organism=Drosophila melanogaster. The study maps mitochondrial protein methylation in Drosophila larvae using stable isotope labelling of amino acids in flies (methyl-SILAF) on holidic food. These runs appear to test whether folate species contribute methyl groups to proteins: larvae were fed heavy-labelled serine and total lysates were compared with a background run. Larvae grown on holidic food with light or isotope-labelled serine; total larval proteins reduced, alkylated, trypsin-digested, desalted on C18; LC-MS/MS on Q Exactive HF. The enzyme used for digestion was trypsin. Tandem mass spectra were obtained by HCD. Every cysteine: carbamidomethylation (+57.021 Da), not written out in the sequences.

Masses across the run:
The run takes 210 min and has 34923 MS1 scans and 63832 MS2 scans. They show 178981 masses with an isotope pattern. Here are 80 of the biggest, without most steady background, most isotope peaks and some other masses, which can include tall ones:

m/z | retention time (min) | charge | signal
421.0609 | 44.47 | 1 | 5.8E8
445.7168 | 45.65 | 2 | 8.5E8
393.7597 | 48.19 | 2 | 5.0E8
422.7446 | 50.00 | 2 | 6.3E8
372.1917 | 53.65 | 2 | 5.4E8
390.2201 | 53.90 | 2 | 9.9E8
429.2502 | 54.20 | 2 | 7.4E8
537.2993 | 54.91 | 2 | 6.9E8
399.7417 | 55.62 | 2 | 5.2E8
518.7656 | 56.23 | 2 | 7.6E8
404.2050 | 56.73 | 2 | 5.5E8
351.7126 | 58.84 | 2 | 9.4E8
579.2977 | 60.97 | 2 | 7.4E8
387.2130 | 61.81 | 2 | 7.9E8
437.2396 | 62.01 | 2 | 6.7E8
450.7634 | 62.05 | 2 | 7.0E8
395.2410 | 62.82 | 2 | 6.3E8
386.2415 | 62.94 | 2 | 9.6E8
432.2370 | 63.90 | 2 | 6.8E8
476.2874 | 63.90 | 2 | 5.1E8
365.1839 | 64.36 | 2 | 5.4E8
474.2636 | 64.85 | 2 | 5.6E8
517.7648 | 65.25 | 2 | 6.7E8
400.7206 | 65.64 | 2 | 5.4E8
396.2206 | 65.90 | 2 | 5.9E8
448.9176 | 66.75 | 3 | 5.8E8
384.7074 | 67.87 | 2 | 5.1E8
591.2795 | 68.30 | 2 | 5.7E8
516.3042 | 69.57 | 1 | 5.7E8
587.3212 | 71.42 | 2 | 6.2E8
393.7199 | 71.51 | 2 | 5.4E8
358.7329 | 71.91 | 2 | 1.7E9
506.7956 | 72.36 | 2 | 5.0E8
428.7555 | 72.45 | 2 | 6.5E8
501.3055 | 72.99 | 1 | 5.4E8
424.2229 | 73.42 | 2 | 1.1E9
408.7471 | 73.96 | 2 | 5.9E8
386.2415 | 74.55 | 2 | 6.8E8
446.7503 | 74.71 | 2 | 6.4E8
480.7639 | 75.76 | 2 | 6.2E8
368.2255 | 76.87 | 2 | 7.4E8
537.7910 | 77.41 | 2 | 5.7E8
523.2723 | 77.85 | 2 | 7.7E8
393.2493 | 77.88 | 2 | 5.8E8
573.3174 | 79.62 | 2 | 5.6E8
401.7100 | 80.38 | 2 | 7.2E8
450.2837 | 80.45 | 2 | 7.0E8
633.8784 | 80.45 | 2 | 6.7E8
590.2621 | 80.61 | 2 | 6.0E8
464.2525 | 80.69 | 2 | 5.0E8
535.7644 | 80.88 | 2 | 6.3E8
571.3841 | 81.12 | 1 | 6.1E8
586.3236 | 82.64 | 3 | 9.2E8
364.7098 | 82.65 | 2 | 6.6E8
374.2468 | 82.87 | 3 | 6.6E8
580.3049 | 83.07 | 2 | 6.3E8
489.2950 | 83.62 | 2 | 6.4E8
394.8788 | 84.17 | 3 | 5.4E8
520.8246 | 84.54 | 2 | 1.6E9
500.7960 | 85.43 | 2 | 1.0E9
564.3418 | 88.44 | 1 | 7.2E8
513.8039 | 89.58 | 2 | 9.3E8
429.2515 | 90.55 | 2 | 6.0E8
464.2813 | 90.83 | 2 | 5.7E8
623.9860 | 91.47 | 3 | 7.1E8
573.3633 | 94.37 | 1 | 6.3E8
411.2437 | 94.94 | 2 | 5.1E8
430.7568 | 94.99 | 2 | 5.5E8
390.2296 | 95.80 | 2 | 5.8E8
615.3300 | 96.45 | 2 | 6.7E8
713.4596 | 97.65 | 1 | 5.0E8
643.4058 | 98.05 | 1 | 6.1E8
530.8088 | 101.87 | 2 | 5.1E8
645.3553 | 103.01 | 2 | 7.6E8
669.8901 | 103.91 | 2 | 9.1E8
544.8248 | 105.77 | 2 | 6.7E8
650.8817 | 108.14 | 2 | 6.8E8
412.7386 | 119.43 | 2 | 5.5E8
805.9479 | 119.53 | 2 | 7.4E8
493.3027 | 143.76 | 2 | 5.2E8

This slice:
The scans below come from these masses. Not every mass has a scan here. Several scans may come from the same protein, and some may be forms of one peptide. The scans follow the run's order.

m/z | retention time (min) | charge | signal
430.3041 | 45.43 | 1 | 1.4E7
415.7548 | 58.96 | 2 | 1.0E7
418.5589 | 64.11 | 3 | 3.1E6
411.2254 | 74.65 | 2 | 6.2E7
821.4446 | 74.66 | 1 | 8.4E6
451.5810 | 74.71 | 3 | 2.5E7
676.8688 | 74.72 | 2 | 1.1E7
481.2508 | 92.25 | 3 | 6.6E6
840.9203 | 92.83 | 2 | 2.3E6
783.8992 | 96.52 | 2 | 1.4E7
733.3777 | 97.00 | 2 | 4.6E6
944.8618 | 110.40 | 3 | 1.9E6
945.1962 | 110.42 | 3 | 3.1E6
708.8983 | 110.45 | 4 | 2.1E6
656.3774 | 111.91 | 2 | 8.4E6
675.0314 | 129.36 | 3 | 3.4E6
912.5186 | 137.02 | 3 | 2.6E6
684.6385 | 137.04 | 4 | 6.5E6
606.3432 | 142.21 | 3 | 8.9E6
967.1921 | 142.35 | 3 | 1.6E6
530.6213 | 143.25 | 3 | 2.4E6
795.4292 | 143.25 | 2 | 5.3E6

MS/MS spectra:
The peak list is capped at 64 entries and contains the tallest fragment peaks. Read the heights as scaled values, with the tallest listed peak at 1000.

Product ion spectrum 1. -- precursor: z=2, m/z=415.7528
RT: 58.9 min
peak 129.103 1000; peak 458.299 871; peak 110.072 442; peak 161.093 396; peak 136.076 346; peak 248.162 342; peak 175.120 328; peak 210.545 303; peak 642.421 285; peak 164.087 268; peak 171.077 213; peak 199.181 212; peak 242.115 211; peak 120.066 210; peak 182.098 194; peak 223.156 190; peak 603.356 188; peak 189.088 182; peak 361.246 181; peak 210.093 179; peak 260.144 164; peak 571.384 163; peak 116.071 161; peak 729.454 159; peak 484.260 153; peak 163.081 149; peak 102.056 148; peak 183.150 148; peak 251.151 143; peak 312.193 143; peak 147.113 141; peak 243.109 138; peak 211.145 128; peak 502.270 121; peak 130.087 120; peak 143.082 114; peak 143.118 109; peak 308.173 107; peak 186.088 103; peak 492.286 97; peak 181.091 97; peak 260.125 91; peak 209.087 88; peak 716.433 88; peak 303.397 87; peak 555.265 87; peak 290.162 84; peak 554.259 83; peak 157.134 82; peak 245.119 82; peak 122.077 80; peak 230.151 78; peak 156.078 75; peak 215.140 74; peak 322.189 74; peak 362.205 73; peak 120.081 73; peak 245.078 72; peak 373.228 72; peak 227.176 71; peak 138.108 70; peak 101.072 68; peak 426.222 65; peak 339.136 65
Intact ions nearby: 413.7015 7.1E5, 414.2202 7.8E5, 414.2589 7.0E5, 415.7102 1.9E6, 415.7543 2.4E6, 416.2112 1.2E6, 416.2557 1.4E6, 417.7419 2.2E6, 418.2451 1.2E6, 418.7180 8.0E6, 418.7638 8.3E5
Assignment: TSAIPITK
Match confidence: 99%
Source protein: Trifunctional enzyme subunit alpha, mitochondrial (Mtpalpha, Q9V397)
Identified fragments: 129.10 (y1-H2O), 130.09 (y1-NH3), 147.11 (y1), 161.09 (a2), 171.08 (b2-H2O), 189.09 (b2), 230.15 (y2-H2O), 242.12 (b3-H2O), 248.16 (y2), 260.13 (b3), 312.19 (internal PIT), 361.25 (y3), 458.30 (y4), 571.38 (y5), 642.42 (y6), 729.45 (y7)

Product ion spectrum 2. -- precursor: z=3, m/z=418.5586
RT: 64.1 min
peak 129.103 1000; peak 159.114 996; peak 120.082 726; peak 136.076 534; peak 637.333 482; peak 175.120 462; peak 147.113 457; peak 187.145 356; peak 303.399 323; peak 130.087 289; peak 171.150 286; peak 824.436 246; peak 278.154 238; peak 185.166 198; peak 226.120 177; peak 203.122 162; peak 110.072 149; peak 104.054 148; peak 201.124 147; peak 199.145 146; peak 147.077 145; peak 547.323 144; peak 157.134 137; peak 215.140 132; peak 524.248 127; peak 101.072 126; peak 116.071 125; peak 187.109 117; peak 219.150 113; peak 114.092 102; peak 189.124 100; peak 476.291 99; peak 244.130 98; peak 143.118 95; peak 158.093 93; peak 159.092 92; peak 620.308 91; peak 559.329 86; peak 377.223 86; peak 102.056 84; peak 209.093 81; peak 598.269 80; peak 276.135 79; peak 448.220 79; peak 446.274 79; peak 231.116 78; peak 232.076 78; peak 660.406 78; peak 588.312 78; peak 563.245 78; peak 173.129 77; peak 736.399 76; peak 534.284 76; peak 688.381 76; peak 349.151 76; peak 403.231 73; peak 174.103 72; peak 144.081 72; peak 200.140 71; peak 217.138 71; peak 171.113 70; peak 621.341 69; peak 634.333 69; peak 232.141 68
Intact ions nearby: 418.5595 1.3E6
Assignment: SVDKGYQVVMK
Match confidence: 99%
Source protein: Trifunctional enzyme subunit alpha, mitochondrial (Mtpalpha, Q9V397)
Identified fragments: 101.07 (imm(Q)), 104.05 (imm(M)), 129.10 (y1-H2O), 130.09 (y1-NH3), 136.08 (imm(Y)), 147.11 (y1), 159.11 (a2), 187.11 (b2), 244.13 (b5 2+), 278.15 (y2), 349.15 (internal GYQ), 377.22 (y3), 448.22 (internal GYQV), 476.29 (y4), 534.28 (y9 2+), 824.44 (y7)

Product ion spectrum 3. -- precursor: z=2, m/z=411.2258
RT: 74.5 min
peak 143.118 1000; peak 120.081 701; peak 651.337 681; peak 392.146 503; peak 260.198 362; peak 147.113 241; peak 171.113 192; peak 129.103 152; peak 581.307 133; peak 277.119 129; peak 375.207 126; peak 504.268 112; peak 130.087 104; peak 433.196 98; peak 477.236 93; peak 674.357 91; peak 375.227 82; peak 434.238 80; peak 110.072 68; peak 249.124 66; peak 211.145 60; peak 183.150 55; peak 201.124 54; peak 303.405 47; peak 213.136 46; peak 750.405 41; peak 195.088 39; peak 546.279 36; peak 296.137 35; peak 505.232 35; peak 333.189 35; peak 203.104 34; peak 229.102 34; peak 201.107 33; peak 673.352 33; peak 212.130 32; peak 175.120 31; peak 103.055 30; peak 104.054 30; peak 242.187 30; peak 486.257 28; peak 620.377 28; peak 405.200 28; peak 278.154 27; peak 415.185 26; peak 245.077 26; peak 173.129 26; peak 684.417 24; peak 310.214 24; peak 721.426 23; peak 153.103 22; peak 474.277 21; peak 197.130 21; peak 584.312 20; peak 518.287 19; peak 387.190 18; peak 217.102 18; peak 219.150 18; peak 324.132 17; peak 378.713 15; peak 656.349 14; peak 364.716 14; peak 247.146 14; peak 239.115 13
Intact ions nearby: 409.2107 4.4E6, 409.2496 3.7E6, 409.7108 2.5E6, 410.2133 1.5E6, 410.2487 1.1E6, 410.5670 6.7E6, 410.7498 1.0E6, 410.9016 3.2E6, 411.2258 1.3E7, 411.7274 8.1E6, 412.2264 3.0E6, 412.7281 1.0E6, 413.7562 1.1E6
Assignment: AVFEDIK
Match confidence: 99%
Source protein: Trifunctional enzyme subunit alpha, mitochondrial (Mtpalpha, Q9V397)
Identified fragments: 120.08 (imm(F)), 129.10 (y1-H2O), 130.09 (y1-NH3), 143.12 (a2), 147.11 (y1), 153.10 (b2-H2O), 171.11 (b2), 219.15 (internal VF-CO), 242.19 (y2-H2O), 245.08 (internal ED), 247.15 (internal VF), 249.12 (internal FE-CO), 260.20 (y2), 277.12 (internal FE), 375.23 (y3), 392.15 (internal FED), 486.26 (y4-H2O), 504.27 (y4), 505.23 (internal FEDI), 651.34 (y5), 750.41 (y6)

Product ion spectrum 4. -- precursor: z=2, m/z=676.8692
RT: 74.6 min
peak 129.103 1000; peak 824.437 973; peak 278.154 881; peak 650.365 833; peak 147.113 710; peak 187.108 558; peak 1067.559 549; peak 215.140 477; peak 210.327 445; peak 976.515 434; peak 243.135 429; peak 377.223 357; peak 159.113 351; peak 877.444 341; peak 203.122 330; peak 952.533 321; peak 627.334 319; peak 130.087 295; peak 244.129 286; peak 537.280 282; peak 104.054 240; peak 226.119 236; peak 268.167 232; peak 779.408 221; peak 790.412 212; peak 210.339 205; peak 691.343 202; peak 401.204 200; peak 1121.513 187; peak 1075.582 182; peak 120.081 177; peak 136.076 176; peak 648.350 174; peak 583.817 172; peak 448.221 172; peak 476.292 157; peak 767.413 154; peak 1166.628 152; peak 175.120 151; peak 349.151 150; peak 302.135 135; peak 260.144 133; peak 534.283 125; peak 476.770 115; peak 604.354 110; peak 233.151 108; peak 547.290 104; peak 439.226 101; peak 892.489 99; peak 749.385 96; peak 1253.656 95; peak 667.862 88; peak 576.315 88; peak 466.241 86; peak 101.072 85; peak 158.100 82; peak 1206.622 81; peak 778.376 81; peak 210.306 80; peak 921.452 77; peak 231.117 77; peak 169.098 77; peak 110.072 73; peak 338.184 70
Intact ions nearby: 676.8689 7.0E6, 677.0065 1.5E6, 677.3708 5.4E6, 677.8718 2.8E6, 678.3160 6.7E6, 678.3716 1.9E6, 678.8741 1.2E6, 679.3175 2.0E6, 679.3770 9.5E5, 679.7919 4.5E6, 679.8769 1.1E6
Compared with scan 2, the neutral mass is about 99.07 Da heavier. Recurring here: scan 2's y1, y2, y3, y4, y7 and y9 2+.
Assignment: VSVDKGYQVVMK
Match confidence: 99%
Source protein: Trifunctional enzyme subunit alpha, mitochondrial (Mtpalpha, Q9V397)
Identified fragments: 101.07 (imm(Q)), 104.05 (imm(M)), 129.10 (y1-H2O), 130.09 (y1-NH3), 136.08 (imm(Y)), 147.11 (y1), 159.11 (a2), 169.10 (b2-H2O), 187.11 (b2), 203.12 (internal VM-CO), 231.12 (internal VM), 244.13 (internal DK), 260.14 (y2-H2O), 268.17 (b3-H2O), 278.15 (y2), 302.14 (internal SVD), 349.15 (internal GYQ), 377.22 (y3), 401.20 (b4), 439.23 (b8 2+), 448.22 (internal GYQV), 476.29 (y4), 476.77 (y8 2+), 534.28 (y9 2+), 583.82 (y10 2+), 604.35 (y5), 627.33 (y11 2+), 667.86 (prec-H2O 2+), 749.39 (b7), 767.41 (y6), 824.44 (y7), 877.44 (b8), 952.53 (y8), 976.52 (b9), 1067.56 (y9), 1075.58 (b10), 1166.63 (y10), 1206.62 (b11), 1253.66 (y11)

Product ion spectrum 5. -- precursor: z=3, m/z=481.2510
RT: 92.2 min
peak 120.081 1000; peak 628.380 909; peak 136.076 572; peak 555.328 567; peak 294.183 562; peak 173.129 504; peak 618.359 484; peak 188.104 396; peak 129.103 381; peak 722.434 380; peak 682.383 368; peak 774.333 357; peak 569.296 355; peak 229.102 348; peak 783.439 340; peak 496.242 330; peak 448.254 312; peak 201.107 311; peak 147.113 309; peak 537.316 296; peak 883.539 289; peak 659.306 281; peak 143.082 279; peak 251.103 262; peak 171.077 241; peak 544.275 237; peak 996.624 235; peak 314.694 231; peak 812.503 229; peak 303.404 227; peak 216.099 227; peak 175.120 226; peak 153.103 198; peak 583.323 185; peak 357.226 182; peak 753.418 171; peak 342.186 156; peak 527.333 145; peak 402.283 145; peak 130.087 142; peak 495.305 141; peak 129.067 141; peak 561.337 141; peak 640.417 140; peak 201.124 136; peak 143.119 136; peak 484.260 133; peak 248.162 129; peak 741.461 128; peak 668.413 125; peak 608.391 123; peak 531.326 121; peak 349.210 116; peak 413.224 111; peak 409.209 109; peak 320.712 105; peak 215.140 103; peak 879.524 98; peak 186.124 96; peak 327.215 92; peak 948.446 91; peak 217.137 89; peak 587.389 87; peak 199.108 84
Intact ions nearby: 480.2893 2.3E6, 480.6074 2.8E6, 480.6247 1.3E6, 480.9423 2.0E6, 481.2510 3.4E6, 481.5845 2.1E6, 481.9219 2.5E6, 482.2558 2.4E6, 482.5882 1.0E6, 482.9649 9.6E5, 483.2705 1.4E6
Assignment: SLRPTLDYSDFK
Match confidence: 99%
Source protein: Trifunctional enzyme subunit alpha, mitochondrial (Mtpalpha, Q9V397)
Identified fragments: 120.08 (imm(F)), 129.10 (y1-H2O), 130.09 (y1-NH3), 136.08 (imm(Y)), 147.11 (y1), 173.13 (a2), 201.12 (b2), 294.18 (y2), 357.23 (b3), 409.21 (y3), 496.24 (y4), 527.33 (a5), 537.32 (b5-H2O), 555.33 (b5), 640.42 (a6), 659.31 (y5), 668.41 (b6), 774.33 (y6), 783.44 (b7)

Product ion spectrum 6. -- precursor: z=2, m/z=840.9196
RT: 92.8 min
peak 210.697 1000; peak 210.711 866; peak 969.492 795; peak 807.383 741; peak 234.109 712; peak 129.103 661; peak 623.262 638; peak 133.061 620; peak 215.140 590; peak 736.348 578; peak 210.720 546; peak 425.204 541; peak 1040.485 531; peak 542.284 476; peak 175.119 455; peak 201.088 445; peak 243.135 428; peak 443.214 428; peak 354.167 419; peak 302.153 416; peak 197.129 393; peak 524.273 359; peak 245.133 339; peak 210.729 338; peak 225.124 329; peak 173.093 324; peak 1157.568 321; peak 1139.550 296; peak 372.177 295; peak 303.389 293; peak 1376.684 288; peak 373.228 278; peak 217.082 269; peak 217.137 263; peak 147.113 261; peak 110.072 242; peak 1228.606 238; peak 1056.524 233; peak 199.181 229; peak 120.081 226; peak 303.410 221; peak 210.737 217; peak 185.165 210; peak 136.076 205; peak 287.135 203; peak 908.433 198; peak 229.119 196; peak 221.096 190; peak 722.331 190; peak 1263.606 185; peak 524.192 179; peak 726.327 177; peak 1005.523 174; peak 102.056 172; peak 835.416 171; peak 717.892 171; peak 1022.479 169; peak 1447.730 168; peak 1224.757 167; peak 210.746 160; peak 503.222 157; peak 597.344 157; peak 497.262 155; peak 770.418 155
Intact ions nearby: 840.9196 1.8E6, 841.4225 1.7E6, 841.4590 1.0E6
Assignment: ELEAVVPEHCVIATN
Match confidence: 99%
Source protein: Trifunctional enzyme subunit alpha, mitochondrial (Mtpalpha, Q9V397)
Identified fragments: 102.06 (a1), 110.07 (imm(H)), 133.06 (y1), 215.14 (a2), 217.08 (y2-NH3), 225.12 (b2-H2O), 234.11 (y2), 243.14 (b2), 287.14 (y3-H2O), 354.17 (b3-H2O), 372.18 (b3), 425.20 (b4-H2O), 443.21 (b4), 524.19 (internal PEHC), 524.27 (b5-H2O), 542.28 (b5), 623.26 (internal PEHCV), 736.35 (internal PEHCVI), 1022.48 (y9-H2O), 1040.49 (y9), 1139.55 (y10), 1263.61 (b11), 1376.68 (b12), 1447.73 (b13)

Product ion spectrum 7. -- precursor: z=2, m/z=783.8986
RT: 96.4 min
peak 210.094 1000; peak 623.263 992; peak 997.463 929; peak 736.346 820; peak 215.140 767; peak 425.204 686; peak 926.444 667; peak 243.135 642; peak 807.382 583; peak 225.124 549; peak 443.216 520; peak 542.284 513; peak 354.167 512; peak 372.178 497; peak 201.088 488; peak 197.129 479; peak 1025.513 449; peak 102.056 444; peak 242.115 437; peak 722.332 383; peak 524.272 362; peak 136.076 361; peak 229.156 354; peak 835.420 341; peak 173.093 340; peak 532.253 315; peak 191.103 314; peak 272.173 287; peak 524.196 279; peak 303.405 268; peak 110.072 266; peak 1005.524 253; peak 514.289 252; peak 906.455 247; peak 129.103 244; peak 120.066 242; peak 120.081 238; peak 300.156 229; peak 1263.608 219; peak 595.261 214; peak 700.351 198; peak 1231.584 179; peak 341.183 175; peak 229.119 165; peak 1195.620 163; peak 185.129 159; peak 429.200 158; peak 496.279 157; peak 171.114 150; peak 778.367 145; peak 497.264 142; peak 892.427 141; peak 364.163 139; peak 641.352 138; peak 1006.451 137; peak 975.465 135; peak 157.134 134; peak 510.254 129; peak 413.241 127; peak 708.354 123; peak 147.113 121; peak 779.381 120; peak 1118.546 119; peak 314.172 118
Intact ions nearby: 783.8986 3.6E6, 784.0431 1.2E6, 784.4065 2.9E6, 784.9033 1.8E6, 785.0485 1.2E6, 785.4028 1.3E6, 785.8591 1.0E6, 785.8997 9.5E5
Compared with scan 6, this peptide measures about 114.04 Da lighter. Recurring here: that scan's b2, b3, b4, b5 and b11. Shifted by that mass: scan 6's y2 to 120.07 (y1 here), y9 to 926.44 (y8 here), y10 to 1025.51 (y9 here).
Assignment: ELEAVVPEHCVIAT
Match confidence: 99%
Source protein: Trifunctional enzyme subunit alpha, mitochondrial (Mtpalpha, Q9V397)
Identified fragments: 102.06 (a1), 110.07 (imm(H)), 120.07 (y1), 173.09 (y2-H2O), 191.10 (y2), 215.14 (a2), 225.12 (b2-H2O), 243.14 (b2), 300.16 (internal EAV), 314.17 (internal LEA), 354.17 (b3-H2O), 364.16 (internal PEH), 372.18 (b3), 413.24 (internal LEAV), 425.20 (b4-H2O), 443.22 (b4), 510.25 (internal HCVI), 514.29 (a5), 524.20 (internal PEHC), 524.27 (b5-H2O), 542.28 (b5), 623.26 (internal PEHCV), 641.35 (b6), 700.35 (y6), 736.35 (internal PEHCVI), 926.44 (y8), 1025.51 (y9), 1195.62 (y11), 1263.61 (b11)

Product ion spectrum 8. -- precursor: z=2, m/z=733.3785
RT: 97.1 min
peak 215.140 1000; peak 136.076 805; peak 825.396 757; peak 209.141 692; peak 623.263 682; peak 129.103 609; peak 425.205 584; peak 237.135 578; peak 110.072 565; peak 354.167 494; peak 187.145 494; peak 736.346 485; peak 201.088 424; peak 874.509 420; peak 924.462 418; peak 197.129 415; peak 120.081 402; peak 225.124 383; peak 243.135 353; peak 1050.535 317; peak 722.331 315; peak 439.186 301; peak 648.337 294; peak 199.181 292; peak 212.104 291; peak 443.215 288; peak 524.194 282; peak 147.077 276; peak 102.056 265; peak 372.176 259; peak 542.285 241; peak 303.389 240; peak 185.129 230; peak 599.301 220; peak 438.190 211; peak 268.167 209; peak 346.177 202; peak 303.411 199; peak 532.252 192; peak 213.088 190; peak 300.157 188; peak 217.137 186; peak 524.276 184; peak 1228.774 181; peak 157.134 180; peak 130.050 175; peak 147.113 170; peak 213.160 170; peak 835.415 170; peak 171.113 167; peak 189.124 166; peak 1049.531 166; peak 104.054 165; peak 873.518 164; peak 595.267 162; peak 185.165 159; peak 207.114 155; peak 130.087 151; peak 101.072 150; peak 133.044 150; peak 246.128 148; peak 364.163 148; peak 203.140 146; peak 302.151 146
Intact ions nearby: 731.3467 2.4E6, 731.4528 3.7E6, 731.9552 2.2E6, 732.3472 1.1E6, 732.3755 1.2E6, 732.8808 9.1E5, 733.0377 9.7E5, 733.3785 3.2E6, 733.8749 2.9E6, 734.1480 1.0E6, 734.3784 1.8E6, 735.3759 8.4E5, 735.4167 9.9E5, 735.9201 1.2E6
Against scan 7, this peptide measures about 101.04 Da lighter. Recurring here: scan 7's b2, b3, b4 and b5. Moved by the same mass: scan 7's y6 to 599.30 (y5 here), y8 to 825.40 (y7 here), y9 to 924.46 (y8 here).
Assignment: ELEAVVPEHCVIA
Match confidence: 99%
Source protein: Trifunctional enzyme subunit alpha, mitochondrial (Mtpalpha, Q9V397)
Identified fragments: 102.06 (a1), 110.07 (imm(H)), 133.04 (imm(C(cam))), 185.13 (y2-H2O), 203.14 (y2), 215.14 (a2), 225.12 (b2-H2O), 243.14 (b2), 300.16 (internal EAV), 354.17 (b3-H2O), 364.16 (internal PEH), 372.18 (b3), 425.21 (b4-H2O), 443.22 (b4), 524.19 (internal PEHC), 524.28 (b5-H2O), 542.29 (b5), 599.30 (y5), 623.26 (internal PEHCV), 736.35 (internal PEHCVI), 825.40 (y7), 924.46 (y8)

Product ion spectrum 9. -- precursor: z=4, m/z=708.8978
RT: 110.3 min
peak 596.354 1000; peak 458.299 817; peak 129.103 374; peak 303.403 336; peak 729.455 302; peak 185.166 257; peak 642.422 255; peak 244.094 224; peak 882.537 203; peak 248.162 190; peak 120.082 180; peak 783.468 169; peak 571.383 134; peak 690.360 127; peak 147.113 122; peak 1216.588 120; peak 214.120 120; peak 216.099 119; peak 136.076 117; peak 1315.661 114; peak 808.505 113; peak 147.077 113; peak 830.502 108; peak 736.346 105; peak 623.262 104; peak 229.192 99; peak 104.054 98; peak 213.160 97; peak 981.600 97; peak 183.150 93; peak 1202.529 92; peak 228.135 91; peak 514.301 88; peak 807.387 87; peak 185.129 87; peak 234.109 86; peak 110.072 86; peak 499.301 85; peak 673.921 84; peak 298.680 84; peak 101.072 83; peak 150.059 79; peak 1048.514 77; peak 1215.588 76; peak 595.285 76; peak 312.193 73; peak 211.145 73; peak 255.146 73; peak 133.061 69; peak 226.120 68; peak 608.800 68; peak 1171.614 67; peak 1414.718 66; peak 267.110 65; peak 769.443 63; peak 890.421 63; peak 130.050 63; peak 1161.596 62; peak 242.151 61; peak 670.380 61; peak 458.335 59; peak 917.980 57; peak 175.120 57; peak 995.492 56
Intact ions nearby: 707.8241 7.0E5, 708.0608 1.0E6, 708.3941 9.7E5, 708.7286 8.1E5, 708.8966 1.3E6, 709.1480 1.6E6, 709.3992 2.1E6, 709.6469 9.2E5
Compared with scan 1, this peptide measures about 2002.07 Da heavier. The peaks in common include scan 1's y1, y2, y4, y5, y6 and y7.
Assignment: VIKELEAVVPEHCVIATNTSAIPITK
Match confidence: 90%
Source protein: Trifunctional enzyme subunit alpha, mitochondrial (Mtpalpha, Q9V397)
Identified fragments: 110.07 (imm(H)), 129.10 (y1-H2O), 147.11 (y1), 185.17 (a2), 213.16 (b2), 248.16 (y2), 312.19 (internal PIT), 458.30 (y4), 514.30 (y10-H2O 2+), 571.38 (y5), 623.26 (internal PEHCV), 642.42 (y6), 729.46 (y7), 736.35 (internal PEHCVI), 783.47 (b7), 830.50 (y8), 882.54 (b8), 917.98 (y17-NH3 2+), 981.60 (b9)

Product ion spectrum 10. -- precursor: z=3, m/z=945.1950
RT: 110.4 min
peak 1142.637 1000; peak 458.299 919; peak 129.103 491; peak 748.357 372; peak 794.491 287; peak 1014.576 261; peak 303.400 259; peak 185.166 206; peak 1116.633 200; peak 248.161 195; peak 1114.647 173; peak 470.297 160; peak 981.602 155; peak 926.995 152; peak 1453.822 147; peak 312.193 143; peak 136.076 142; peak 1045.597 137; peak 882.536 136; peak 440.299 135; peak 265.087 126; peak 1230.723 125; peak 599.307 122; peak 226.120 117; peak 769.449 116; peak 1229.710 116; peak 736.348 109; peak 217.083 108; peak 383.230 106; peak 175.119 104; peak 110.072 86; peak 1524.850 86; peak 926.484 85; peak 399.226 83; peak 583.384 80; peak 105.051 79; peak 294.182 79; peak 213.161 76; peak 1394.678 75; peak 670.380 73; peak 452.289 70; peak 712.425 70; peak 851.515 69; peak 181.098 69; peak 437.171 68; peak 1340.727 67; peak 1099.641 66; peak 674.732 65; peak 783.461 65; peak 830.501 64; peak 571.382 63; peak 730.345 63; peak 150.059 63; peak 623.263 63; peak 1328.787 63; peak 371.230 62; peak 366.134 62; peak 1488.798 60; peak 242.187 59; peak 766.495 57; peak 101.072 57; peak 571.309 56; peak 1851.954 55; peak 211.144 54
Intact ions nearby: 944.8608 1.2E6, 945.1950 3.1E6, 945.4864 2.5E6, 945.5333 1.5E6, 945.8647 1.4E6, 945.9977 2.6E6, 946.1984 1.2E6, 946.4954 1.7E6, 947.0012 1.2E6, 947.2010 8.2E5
Assignment: VIKELEAVVPEHCVIATNTSAIPITK via the M+1 peak
Match confidence: 99%
Source protein: Trifunctional enzyme subunit alpha, mitochondrial (Mtpalpha, Q9V397)
Identified fragments: 110.07 (imm(H)), 129.10 (y1-H2O), 185.17 (a2), 213.16 (b2), 248.16 (y2), 294.18 (internal PIT-H2O), 312.19 (internal PIT), 371.23 (internal IKE), 383.23 (b7-H2O 2+), 399.23 (internal EAVV), 452.29 (b4-H2O), 458.30 (y4), 470.30 (b4), 571.38 (y5), 583.38 (b5), 623.26 (internal PEHCV), 712.43 (b6), 736.35 (internal PEHCVI), 783.46 (b7), 830.50 (y8), 882.54 (b8), 926.48 (y17 2+), 981.60 (b9), 1045.60 (y10), 1116.63 (y11), 1229.71 (y12), 1230.72 (y12 M+1), 1328.79 (y13), 1488.80 (y14), 1851.95 (y17)

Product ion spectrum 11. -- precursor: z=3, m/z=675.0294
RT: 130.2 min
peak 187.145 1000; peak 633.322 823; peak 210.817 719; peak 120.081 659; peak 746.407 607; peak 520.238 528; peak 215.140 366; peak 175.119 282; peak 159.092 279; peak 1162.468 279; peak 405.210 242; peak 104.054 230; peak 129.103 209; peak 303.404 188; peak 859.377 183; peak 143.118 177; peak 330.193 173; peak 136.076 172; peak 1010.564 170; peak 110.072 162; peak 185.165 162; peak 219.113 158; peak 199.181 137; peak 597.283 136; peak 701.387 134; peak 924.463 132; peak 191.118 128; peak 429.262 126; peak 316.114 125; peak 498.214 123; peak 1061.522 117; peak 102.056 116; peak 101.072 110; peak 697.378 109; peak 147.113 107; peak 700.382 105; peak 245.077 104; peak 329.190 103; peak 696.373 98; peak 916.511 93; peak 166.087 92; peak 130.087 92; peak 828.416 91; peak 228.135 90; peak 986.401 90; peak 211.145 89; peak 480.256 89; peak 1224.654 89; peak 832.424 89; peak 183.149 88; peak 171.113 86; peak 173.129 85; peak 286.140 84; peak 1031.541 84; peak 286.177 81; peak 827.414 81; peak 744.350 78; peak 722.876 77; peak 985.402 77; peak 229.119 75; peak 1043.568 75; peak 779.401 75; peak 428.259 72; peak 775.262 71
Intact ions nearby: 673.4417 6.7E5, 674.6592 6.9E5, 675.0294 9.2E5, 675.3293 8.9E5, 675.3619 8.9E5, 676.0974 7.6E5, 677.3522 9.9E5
Assignment: TLADEVGIDVGSHIAVDLAK
Match confidence: 65%
Source protein: Trifunctional enzyme subunit alpha, mitochondrial (Mtpalpha, Q9V397), if the peptide is right
Identified fragments: 102.06 (imm(E)), 110.07 (imm(H)), 129.10 (y1-H2O), 130.09 (y1-NH3), 147.11 (y1), 187.15 (a2), 215.14 (b2), 286.18 (b3), 1010.56 (y10), 1224.65 (y12)

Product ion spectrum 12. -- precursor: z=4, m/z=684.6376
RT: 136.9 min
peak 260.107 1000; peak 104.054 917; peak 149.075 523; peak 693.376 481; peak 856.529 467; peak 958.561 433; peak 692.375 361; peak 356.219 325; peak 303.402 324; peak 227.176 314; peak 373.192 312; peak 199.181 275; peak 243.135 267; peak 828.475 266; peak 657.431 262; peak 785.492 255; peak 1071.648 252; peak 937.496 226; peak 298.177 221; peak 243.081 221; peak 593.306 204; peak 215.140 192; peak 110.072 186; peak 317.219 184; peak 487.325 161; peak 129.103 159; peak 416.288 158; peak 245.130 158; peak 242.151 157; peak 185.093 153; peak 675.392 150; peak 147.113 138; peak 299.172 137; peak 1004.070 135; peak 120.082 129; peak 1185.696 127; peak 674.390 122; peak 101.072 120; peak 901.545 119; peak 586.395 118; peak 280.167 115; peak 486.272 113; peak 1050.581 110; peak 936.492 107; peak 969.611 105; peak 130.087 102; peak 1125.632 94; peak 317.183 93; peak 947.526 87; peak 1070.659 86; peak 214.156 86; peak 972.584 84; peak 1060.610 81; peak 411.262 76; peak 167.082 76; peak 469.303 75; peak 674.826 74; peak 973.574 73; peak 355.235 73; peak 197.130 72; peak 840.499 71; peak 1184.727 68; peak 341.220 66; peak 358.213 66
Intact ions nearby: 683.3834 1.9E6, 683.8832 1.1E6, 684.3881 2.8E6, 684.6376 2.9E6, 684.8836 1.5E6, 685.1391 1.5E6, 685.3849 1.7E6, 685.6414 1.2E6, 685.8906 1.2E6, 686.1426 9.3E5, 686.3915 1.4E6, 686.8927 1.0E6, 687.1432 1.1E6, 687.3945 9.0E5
Assignment: MQLLEIITHPGTSKDTIAQAVAVGLK via the M+1 peak
Match confidence: 99%
Source protein: Trifunctional enzyme subunit alpha, mitochondrial (Mtpalpha, Q9V397)
Identified fragments: 101.07 (imm(Q)), 104.05 (imm(M)), 110.07 (imm(H)), 129.10 (y1-H2O), 130.09 (y1-NH3), 147.11 (y1), 197.13 (internal IT-H2O), 199.18 (internal LL-CO), 214.16 (internal QL-CO), 215.14 (internal IT), 227.18 (internal LL), 242.15 (internal QL), 243.08 (b2-NH3), 243.14 (internal LE), 260.11 (b2), 299.17 (internal QAV), 317.18 (internal TSK), 317.22 (y3), 341.22 (internal AVAV), 355.24 (internal QLL), 356.22 (internal LLE), 373.19 (b3), 416.29 (y4), 469.30 (internal LLEI), 486.27 (b4), 487.33 (y5), 586.40 (y6), 657.43 (y7), 693.38 (b19 3+), 785.49 (y8), 828.48 (y17 2+), 856.53 (y9), 947.53 (y19 2+), 969.61 (y10), 1004.07 (y20 2+), 1060.61 (y21 2+), 1070.66 (y11), 1185.70 (y12)

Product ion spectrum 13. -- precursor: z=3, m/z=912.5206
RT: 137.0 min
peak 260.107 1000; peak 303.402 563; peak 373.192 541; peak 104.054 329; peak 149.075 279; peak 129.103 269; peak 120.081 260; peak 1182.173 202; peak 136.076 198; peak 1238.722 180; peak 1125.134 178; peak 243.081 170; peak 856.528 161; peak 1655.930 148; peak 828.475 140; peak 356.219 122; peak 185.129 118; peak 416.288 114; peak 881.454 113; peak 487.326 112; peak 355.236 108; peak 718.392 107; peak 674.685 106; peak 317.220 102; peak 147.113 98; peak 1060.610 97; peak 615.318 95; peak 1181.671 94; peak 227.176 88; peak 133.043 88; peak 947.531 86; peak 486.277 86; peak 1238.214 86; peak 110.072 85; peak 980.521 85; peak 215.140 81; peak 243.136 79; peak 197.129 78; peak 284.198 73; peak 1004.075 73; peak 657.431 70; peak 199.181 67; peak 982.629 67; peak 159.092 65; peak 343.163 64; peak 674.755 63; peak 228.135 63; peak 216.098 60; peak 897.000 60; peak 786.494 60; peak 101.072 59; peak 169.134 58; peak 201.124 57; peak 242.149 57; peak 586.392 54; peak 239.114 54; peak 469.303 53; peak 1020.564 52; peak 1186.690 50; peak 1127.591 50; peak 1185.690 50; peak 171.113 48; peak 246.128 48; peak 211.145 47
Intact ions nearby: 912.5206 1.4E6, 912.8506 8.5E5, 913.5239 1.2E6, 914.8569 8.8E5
Assignment: MQLLEIITHPGTSKDTIAQAVAVGLK via the M+1 peak
Match confidence: 99%
Source protein: Trifunctional enzyme subunit alpha, mitochondrial (Mtpalpha, Q9V397)
Identified fragments: 101.07 (imm(Q)), 104.05 (imm(M)), 110.07 (imm(H)), 129.10 (y1-H2O), 147.11 (y1), 171.11 (internal AV), 185.13 (internal IA), 197.13 (internal IT-H2O), 199.18 (internal LL-CO), 215.14 (internal IT), 227.18 (internal LL), 228.14 (internal AVG), 239.11 (internal TH), 242.15 (internal QL), 243.08 (b2-NH3), 243.14 (internal LE), 260.11 (b2), 317.22 (y3), 343.16 (internal PGTS), 355.24 (internal QLL), 356.22 (internal LLE), 373.19 (b3), 416.29 (y4), 469.30 (internal LLEI), 486.28 (b4), 487.33 (y5), 586.39 (y6), 615.32 (b5), 657.43 (y7), 828.48 (y17 2+), 856.53 (y9), 897.00 (y18 2+), 947.53 (y19 2+), 1004.08 (y20 2+), 1060.61 (y21 2+), 1125.13 (y22 2+), 1181.67 (y23 2+), 1182.17 (y23 2+ M+1), 1185.69 (y12), 1186.69 (y12 M+1), 1238.21 (y24 2+), 1238.72 (y24 2+ M+1), 1655.93 (y17)

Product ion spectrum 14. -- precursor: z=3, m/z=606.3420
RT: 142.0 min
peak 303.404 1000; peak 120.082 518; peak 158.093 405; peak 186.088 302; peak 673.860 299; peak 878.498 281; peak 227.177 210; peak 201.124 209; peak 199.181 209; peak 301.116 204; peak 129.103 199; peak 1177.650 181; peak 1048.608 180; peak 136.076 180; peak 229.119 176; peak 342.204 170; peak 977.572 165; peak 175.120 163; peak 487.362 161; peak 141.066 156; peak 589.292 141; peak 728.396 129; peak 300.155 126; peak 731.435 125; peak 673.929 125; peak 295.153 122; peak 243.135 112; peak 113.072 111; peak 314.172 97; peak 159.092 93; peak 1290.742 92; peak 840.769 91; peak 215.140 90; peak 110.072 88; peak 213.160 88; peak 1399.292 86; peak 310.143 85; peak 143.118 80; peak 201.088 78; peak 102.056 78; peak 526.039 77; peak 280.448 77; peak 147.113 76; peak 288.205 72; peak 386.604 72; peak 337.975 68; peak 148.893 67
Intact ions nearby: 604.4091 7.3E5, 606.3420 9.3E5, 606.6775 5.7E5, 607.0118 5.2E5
Assignment: NADIIIEAVFEDIKVK
Match confidence: 99%
Source protein: Trifunctional enzyme subunit alpha, mitochondrial (Mtpalpha, Q9V397)
Identified fragments: 102.06 (imm(E)), 120.08 (imm(F)), 129.10 (y1-H2O), 147.11 (y1), 158.09 (a2), 186.09 (b2), 300.16 (internal ADI), 301.12 (b3), 314.17 (internal IEA), 342.20 (internal DII), 487.36 (y4), 731.44 (y6), 878.50 (y7), 977.57 (y8), 1048.61 (y9), 1177.65 (y10), 1290.74 (y11)

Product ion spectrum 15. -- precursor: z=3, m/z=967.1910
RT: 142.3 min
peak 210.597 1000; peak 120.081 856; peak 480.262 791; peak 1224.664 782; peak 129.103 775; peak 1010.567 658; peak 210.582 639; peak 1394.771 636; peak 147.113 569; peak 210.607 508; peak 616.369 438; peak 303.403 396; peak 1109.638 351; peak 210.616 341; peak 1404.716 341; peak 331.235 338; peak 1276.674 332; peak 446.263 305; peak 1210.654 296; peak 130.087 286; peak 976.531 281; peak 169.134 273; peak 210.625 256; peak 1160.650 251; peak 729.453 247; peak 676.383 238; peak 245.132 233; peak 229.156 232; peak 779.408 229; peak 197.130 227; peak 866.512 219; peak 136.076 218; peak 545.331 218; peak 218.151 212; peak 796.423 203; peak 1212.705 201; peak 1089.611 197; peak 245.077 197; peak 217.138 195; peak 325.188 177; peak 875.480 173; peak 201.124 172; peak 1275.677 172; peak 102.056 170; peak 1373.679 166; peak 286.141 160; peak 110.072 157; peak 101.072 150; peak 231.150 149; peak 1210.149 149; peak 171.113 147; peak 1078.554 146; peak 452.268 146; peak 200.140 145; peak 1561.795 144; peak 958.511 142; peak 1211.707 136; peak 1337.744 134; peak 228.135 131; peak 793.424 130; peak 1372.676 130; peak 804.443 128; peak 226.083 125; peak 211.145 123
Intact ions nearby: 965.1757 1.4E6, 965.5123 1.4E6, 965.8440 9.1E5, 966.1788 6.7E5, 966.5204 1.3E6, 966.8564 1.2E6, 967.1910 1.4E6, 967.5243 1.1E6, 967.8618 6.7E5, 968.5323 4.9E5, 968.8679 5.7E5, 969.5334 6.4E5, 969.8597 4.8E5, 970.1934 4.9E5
Assignment: KFGFPVGAATLADEVGIDVGSHIAVDLAK via the M+2 peak
Match confidence: 99%
Source protein: Trifunctional enzyme subunit alpha, mitochondrial (Mtpalpha, Q9V397)
Identified fragments: 102.06 (imm(E)), 110.07 (imm(H)), 120.08 (imm(F)), 129.10 (y1-H2O), 130.09 (y1-NH3), 147.11 (y1), 169.13 (internal PV-CO), 171.11 (internal GI), 197.13 (internal PV), 200.14 (y2-H2O), 201.12 (y2-NH3), 218.15 (y2), 228.14 (internal VGA), 245.08 (internal DE), 286.14 (internal EVG), 325.19 (internal PVGA), 331.24 (y3), 446.26 (y4), 452.27 (a4), 480.26 (b4), 545.33 (y5), 616.37 (y6), 676.38 (b6), 729.45 (y7), 804.44 (b8), 866.51 (y8), 875.48 (b9), 958.51 (b10-H2O), 976.53 (b10), 1010.57 (y10), 1089.61 (b11), 1109.64 (y11), 1160.65 (b12), 1224.66 (y12), 1275.68 (b13), 1276.67 (b13 M+1), 1337.74 (y13), 1394.77 (y14), 1404.72 (b14)

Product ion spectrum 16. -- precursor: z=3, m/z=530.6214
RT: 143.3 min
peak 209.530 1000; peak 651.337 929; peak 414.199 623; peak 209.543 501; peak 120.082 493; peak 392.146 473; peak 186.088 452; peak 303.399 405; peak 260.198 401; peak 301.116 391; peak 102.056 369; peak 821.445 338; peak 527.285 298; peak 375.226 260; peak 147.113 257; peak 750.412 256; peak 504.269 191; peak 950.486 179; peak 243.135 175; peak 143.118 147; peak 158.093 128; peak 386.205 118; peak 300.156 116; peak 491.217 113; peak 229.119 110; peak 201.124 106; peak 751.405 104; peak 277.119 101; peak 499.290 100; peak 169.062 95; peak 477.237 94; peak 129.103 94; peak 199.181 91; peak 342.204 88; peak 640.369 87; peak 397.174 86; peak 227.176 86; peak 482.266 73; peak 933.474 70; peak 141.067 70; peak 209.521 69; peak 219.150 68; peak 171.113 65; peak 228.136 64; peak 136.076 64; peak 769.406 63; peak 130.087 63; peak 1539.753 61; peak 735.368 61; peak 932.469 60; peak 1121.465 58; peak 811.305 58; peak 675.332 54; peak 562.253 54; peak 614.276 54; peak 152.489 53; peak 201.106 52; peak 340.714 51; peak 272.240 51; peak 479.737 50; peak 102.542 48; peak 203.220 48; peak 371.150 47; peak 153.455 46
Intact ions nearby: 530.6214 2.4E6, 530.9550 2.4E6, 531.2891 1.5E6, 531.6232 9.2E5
Against scan 14, the neutral mass is about 227.16 Da lighter. The peaks in common include that scan's b2, b3 and y1. Moved by the same mass: that scan's y4 to 260.20 (y2 here), y6 to 504.27 (y4 here), y7 to 651.34 (y5 here), y8 to 750.41 (y6 here), y9 to 821.45 (y7 here).
Assignment: NADIIIEAVFEDIK
Match confidence: 99%
Source protein: Trifunctional enzyme subunit alpha, mitochondrial (Mtpalpha, Q9V397)
Identified fragments: 102.06 (imm(E)), 120.08 (imm(F)), 129.10 (y1-H2O), 130.09 (y1-NH3), 143.12 (internal AV-CO), 147.11 (y1), 158.09 (a2), 169.06 (b2-NH3), 171.11 (internal AV), 186.09 (b2), 199.18 (internal II-CO), 201.12 (internal DI-CO), 227.18 (internal II), 229.12 (internal DI), 243.14 (internal IE), 260.20 (y2), 277.12 (internal FE), 300.16 (internal ADI), 301.12 (b3), 342.20 (internal DII), 375.23 (y3), 386.21 (a4), 392.15 (internal FED), 397.17 (b4-NH3), 414.20 (b4), 491.22 (internal VFED), 499.29 (a5), 504.27 (y4), 527.29 (b5), 640.37 (b6), 651.34 (y5), 750.41 (y6), 751.41 (b7-H2O), 769.41 (b7), 821.45 (y7), 932.47 (y8-H2O), 933.47 (y8-H2O M+1), 950.49 (y8)

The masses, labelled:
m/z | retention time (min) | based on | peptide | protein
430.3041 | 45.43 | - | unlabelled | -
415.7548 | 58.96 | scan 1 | TSAIPITK | Mtpalpha
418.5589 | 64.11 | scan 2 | SVDKGYQVVMK | Mtpalpha
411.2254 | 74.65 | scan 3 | AVFEDIK | Mtpalpha
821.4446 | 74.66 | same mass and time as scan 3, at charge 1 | AVFEDIK | Mtpalpha
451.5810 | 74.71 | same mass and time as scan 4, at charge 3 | VSVDKGYQVVMK | Mtpalpha
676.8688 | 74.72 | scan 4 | VSVDKGYQVVMK | Mtpalpha
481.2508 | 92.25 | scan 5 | SLRPTLDYSDFK | Mtpalpha
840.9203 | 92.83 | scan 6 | ELEAVVPEHCVIATN | Mtpalpha
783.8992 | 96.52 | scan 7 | ELEAVVPEHCVIAT | Mtpalpha
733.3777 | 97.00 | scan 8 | ELEAVVPEHCVIA | Mtpalpha
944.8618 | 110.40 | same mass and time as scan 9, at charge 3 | VIKELEAVVPEHCVIATNTSAIPITK | Mtpalpha
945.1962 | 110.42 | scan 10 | VIKELEAVVPEHCVIATNTSAIPITK via the M+1 peak | Mtpalpha
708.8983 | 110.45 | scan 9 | VIKELEAVVPEHCVIATNTSAIPITK | Mtpalpha
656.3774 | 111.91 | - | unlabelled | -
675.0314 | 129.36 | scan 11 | TLADEVGIDVGSHIAVDLAK (uncertain) | Mtpalpha, if the peptide is right
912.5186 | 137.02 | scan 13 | MQLLEIITHPGTSKDTIAQAVAVGLK via the M+1 peak | Mtpalpha
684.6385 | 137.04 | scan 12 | MQLLEIITHPGTSKDTIAQAVAVGLK via the M+1 peak | Mtpalpha
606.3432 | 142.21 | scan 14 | NADIIIEAVFEDIKVK | Mtpalpha
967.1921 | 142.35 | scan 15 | KFGFPVGAATLADEVGIDVGSHIAVDLAK via the M+2 peak | Mtpalpha
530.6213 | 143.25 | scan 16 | NADIIIEAVFEDIK | Mtpalpha
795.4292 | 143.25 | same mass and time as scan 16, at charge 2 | NADIIIEAVFEDIK | Mtpalpha

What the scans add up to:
- Scans 1, 2, 3, 4, 5, 6, 7, 8, 9, 10, 12, 13, 14, 15 and 16: 13 peptides of Trifunctional enzyme subunit alpha, mitochondrial (Mtpalpha, Q9V397). These scans cover residues 391-402, 440-467, 470-495, 518-543 and 589-617 of its 783 residues. Scan 11 may belong here too.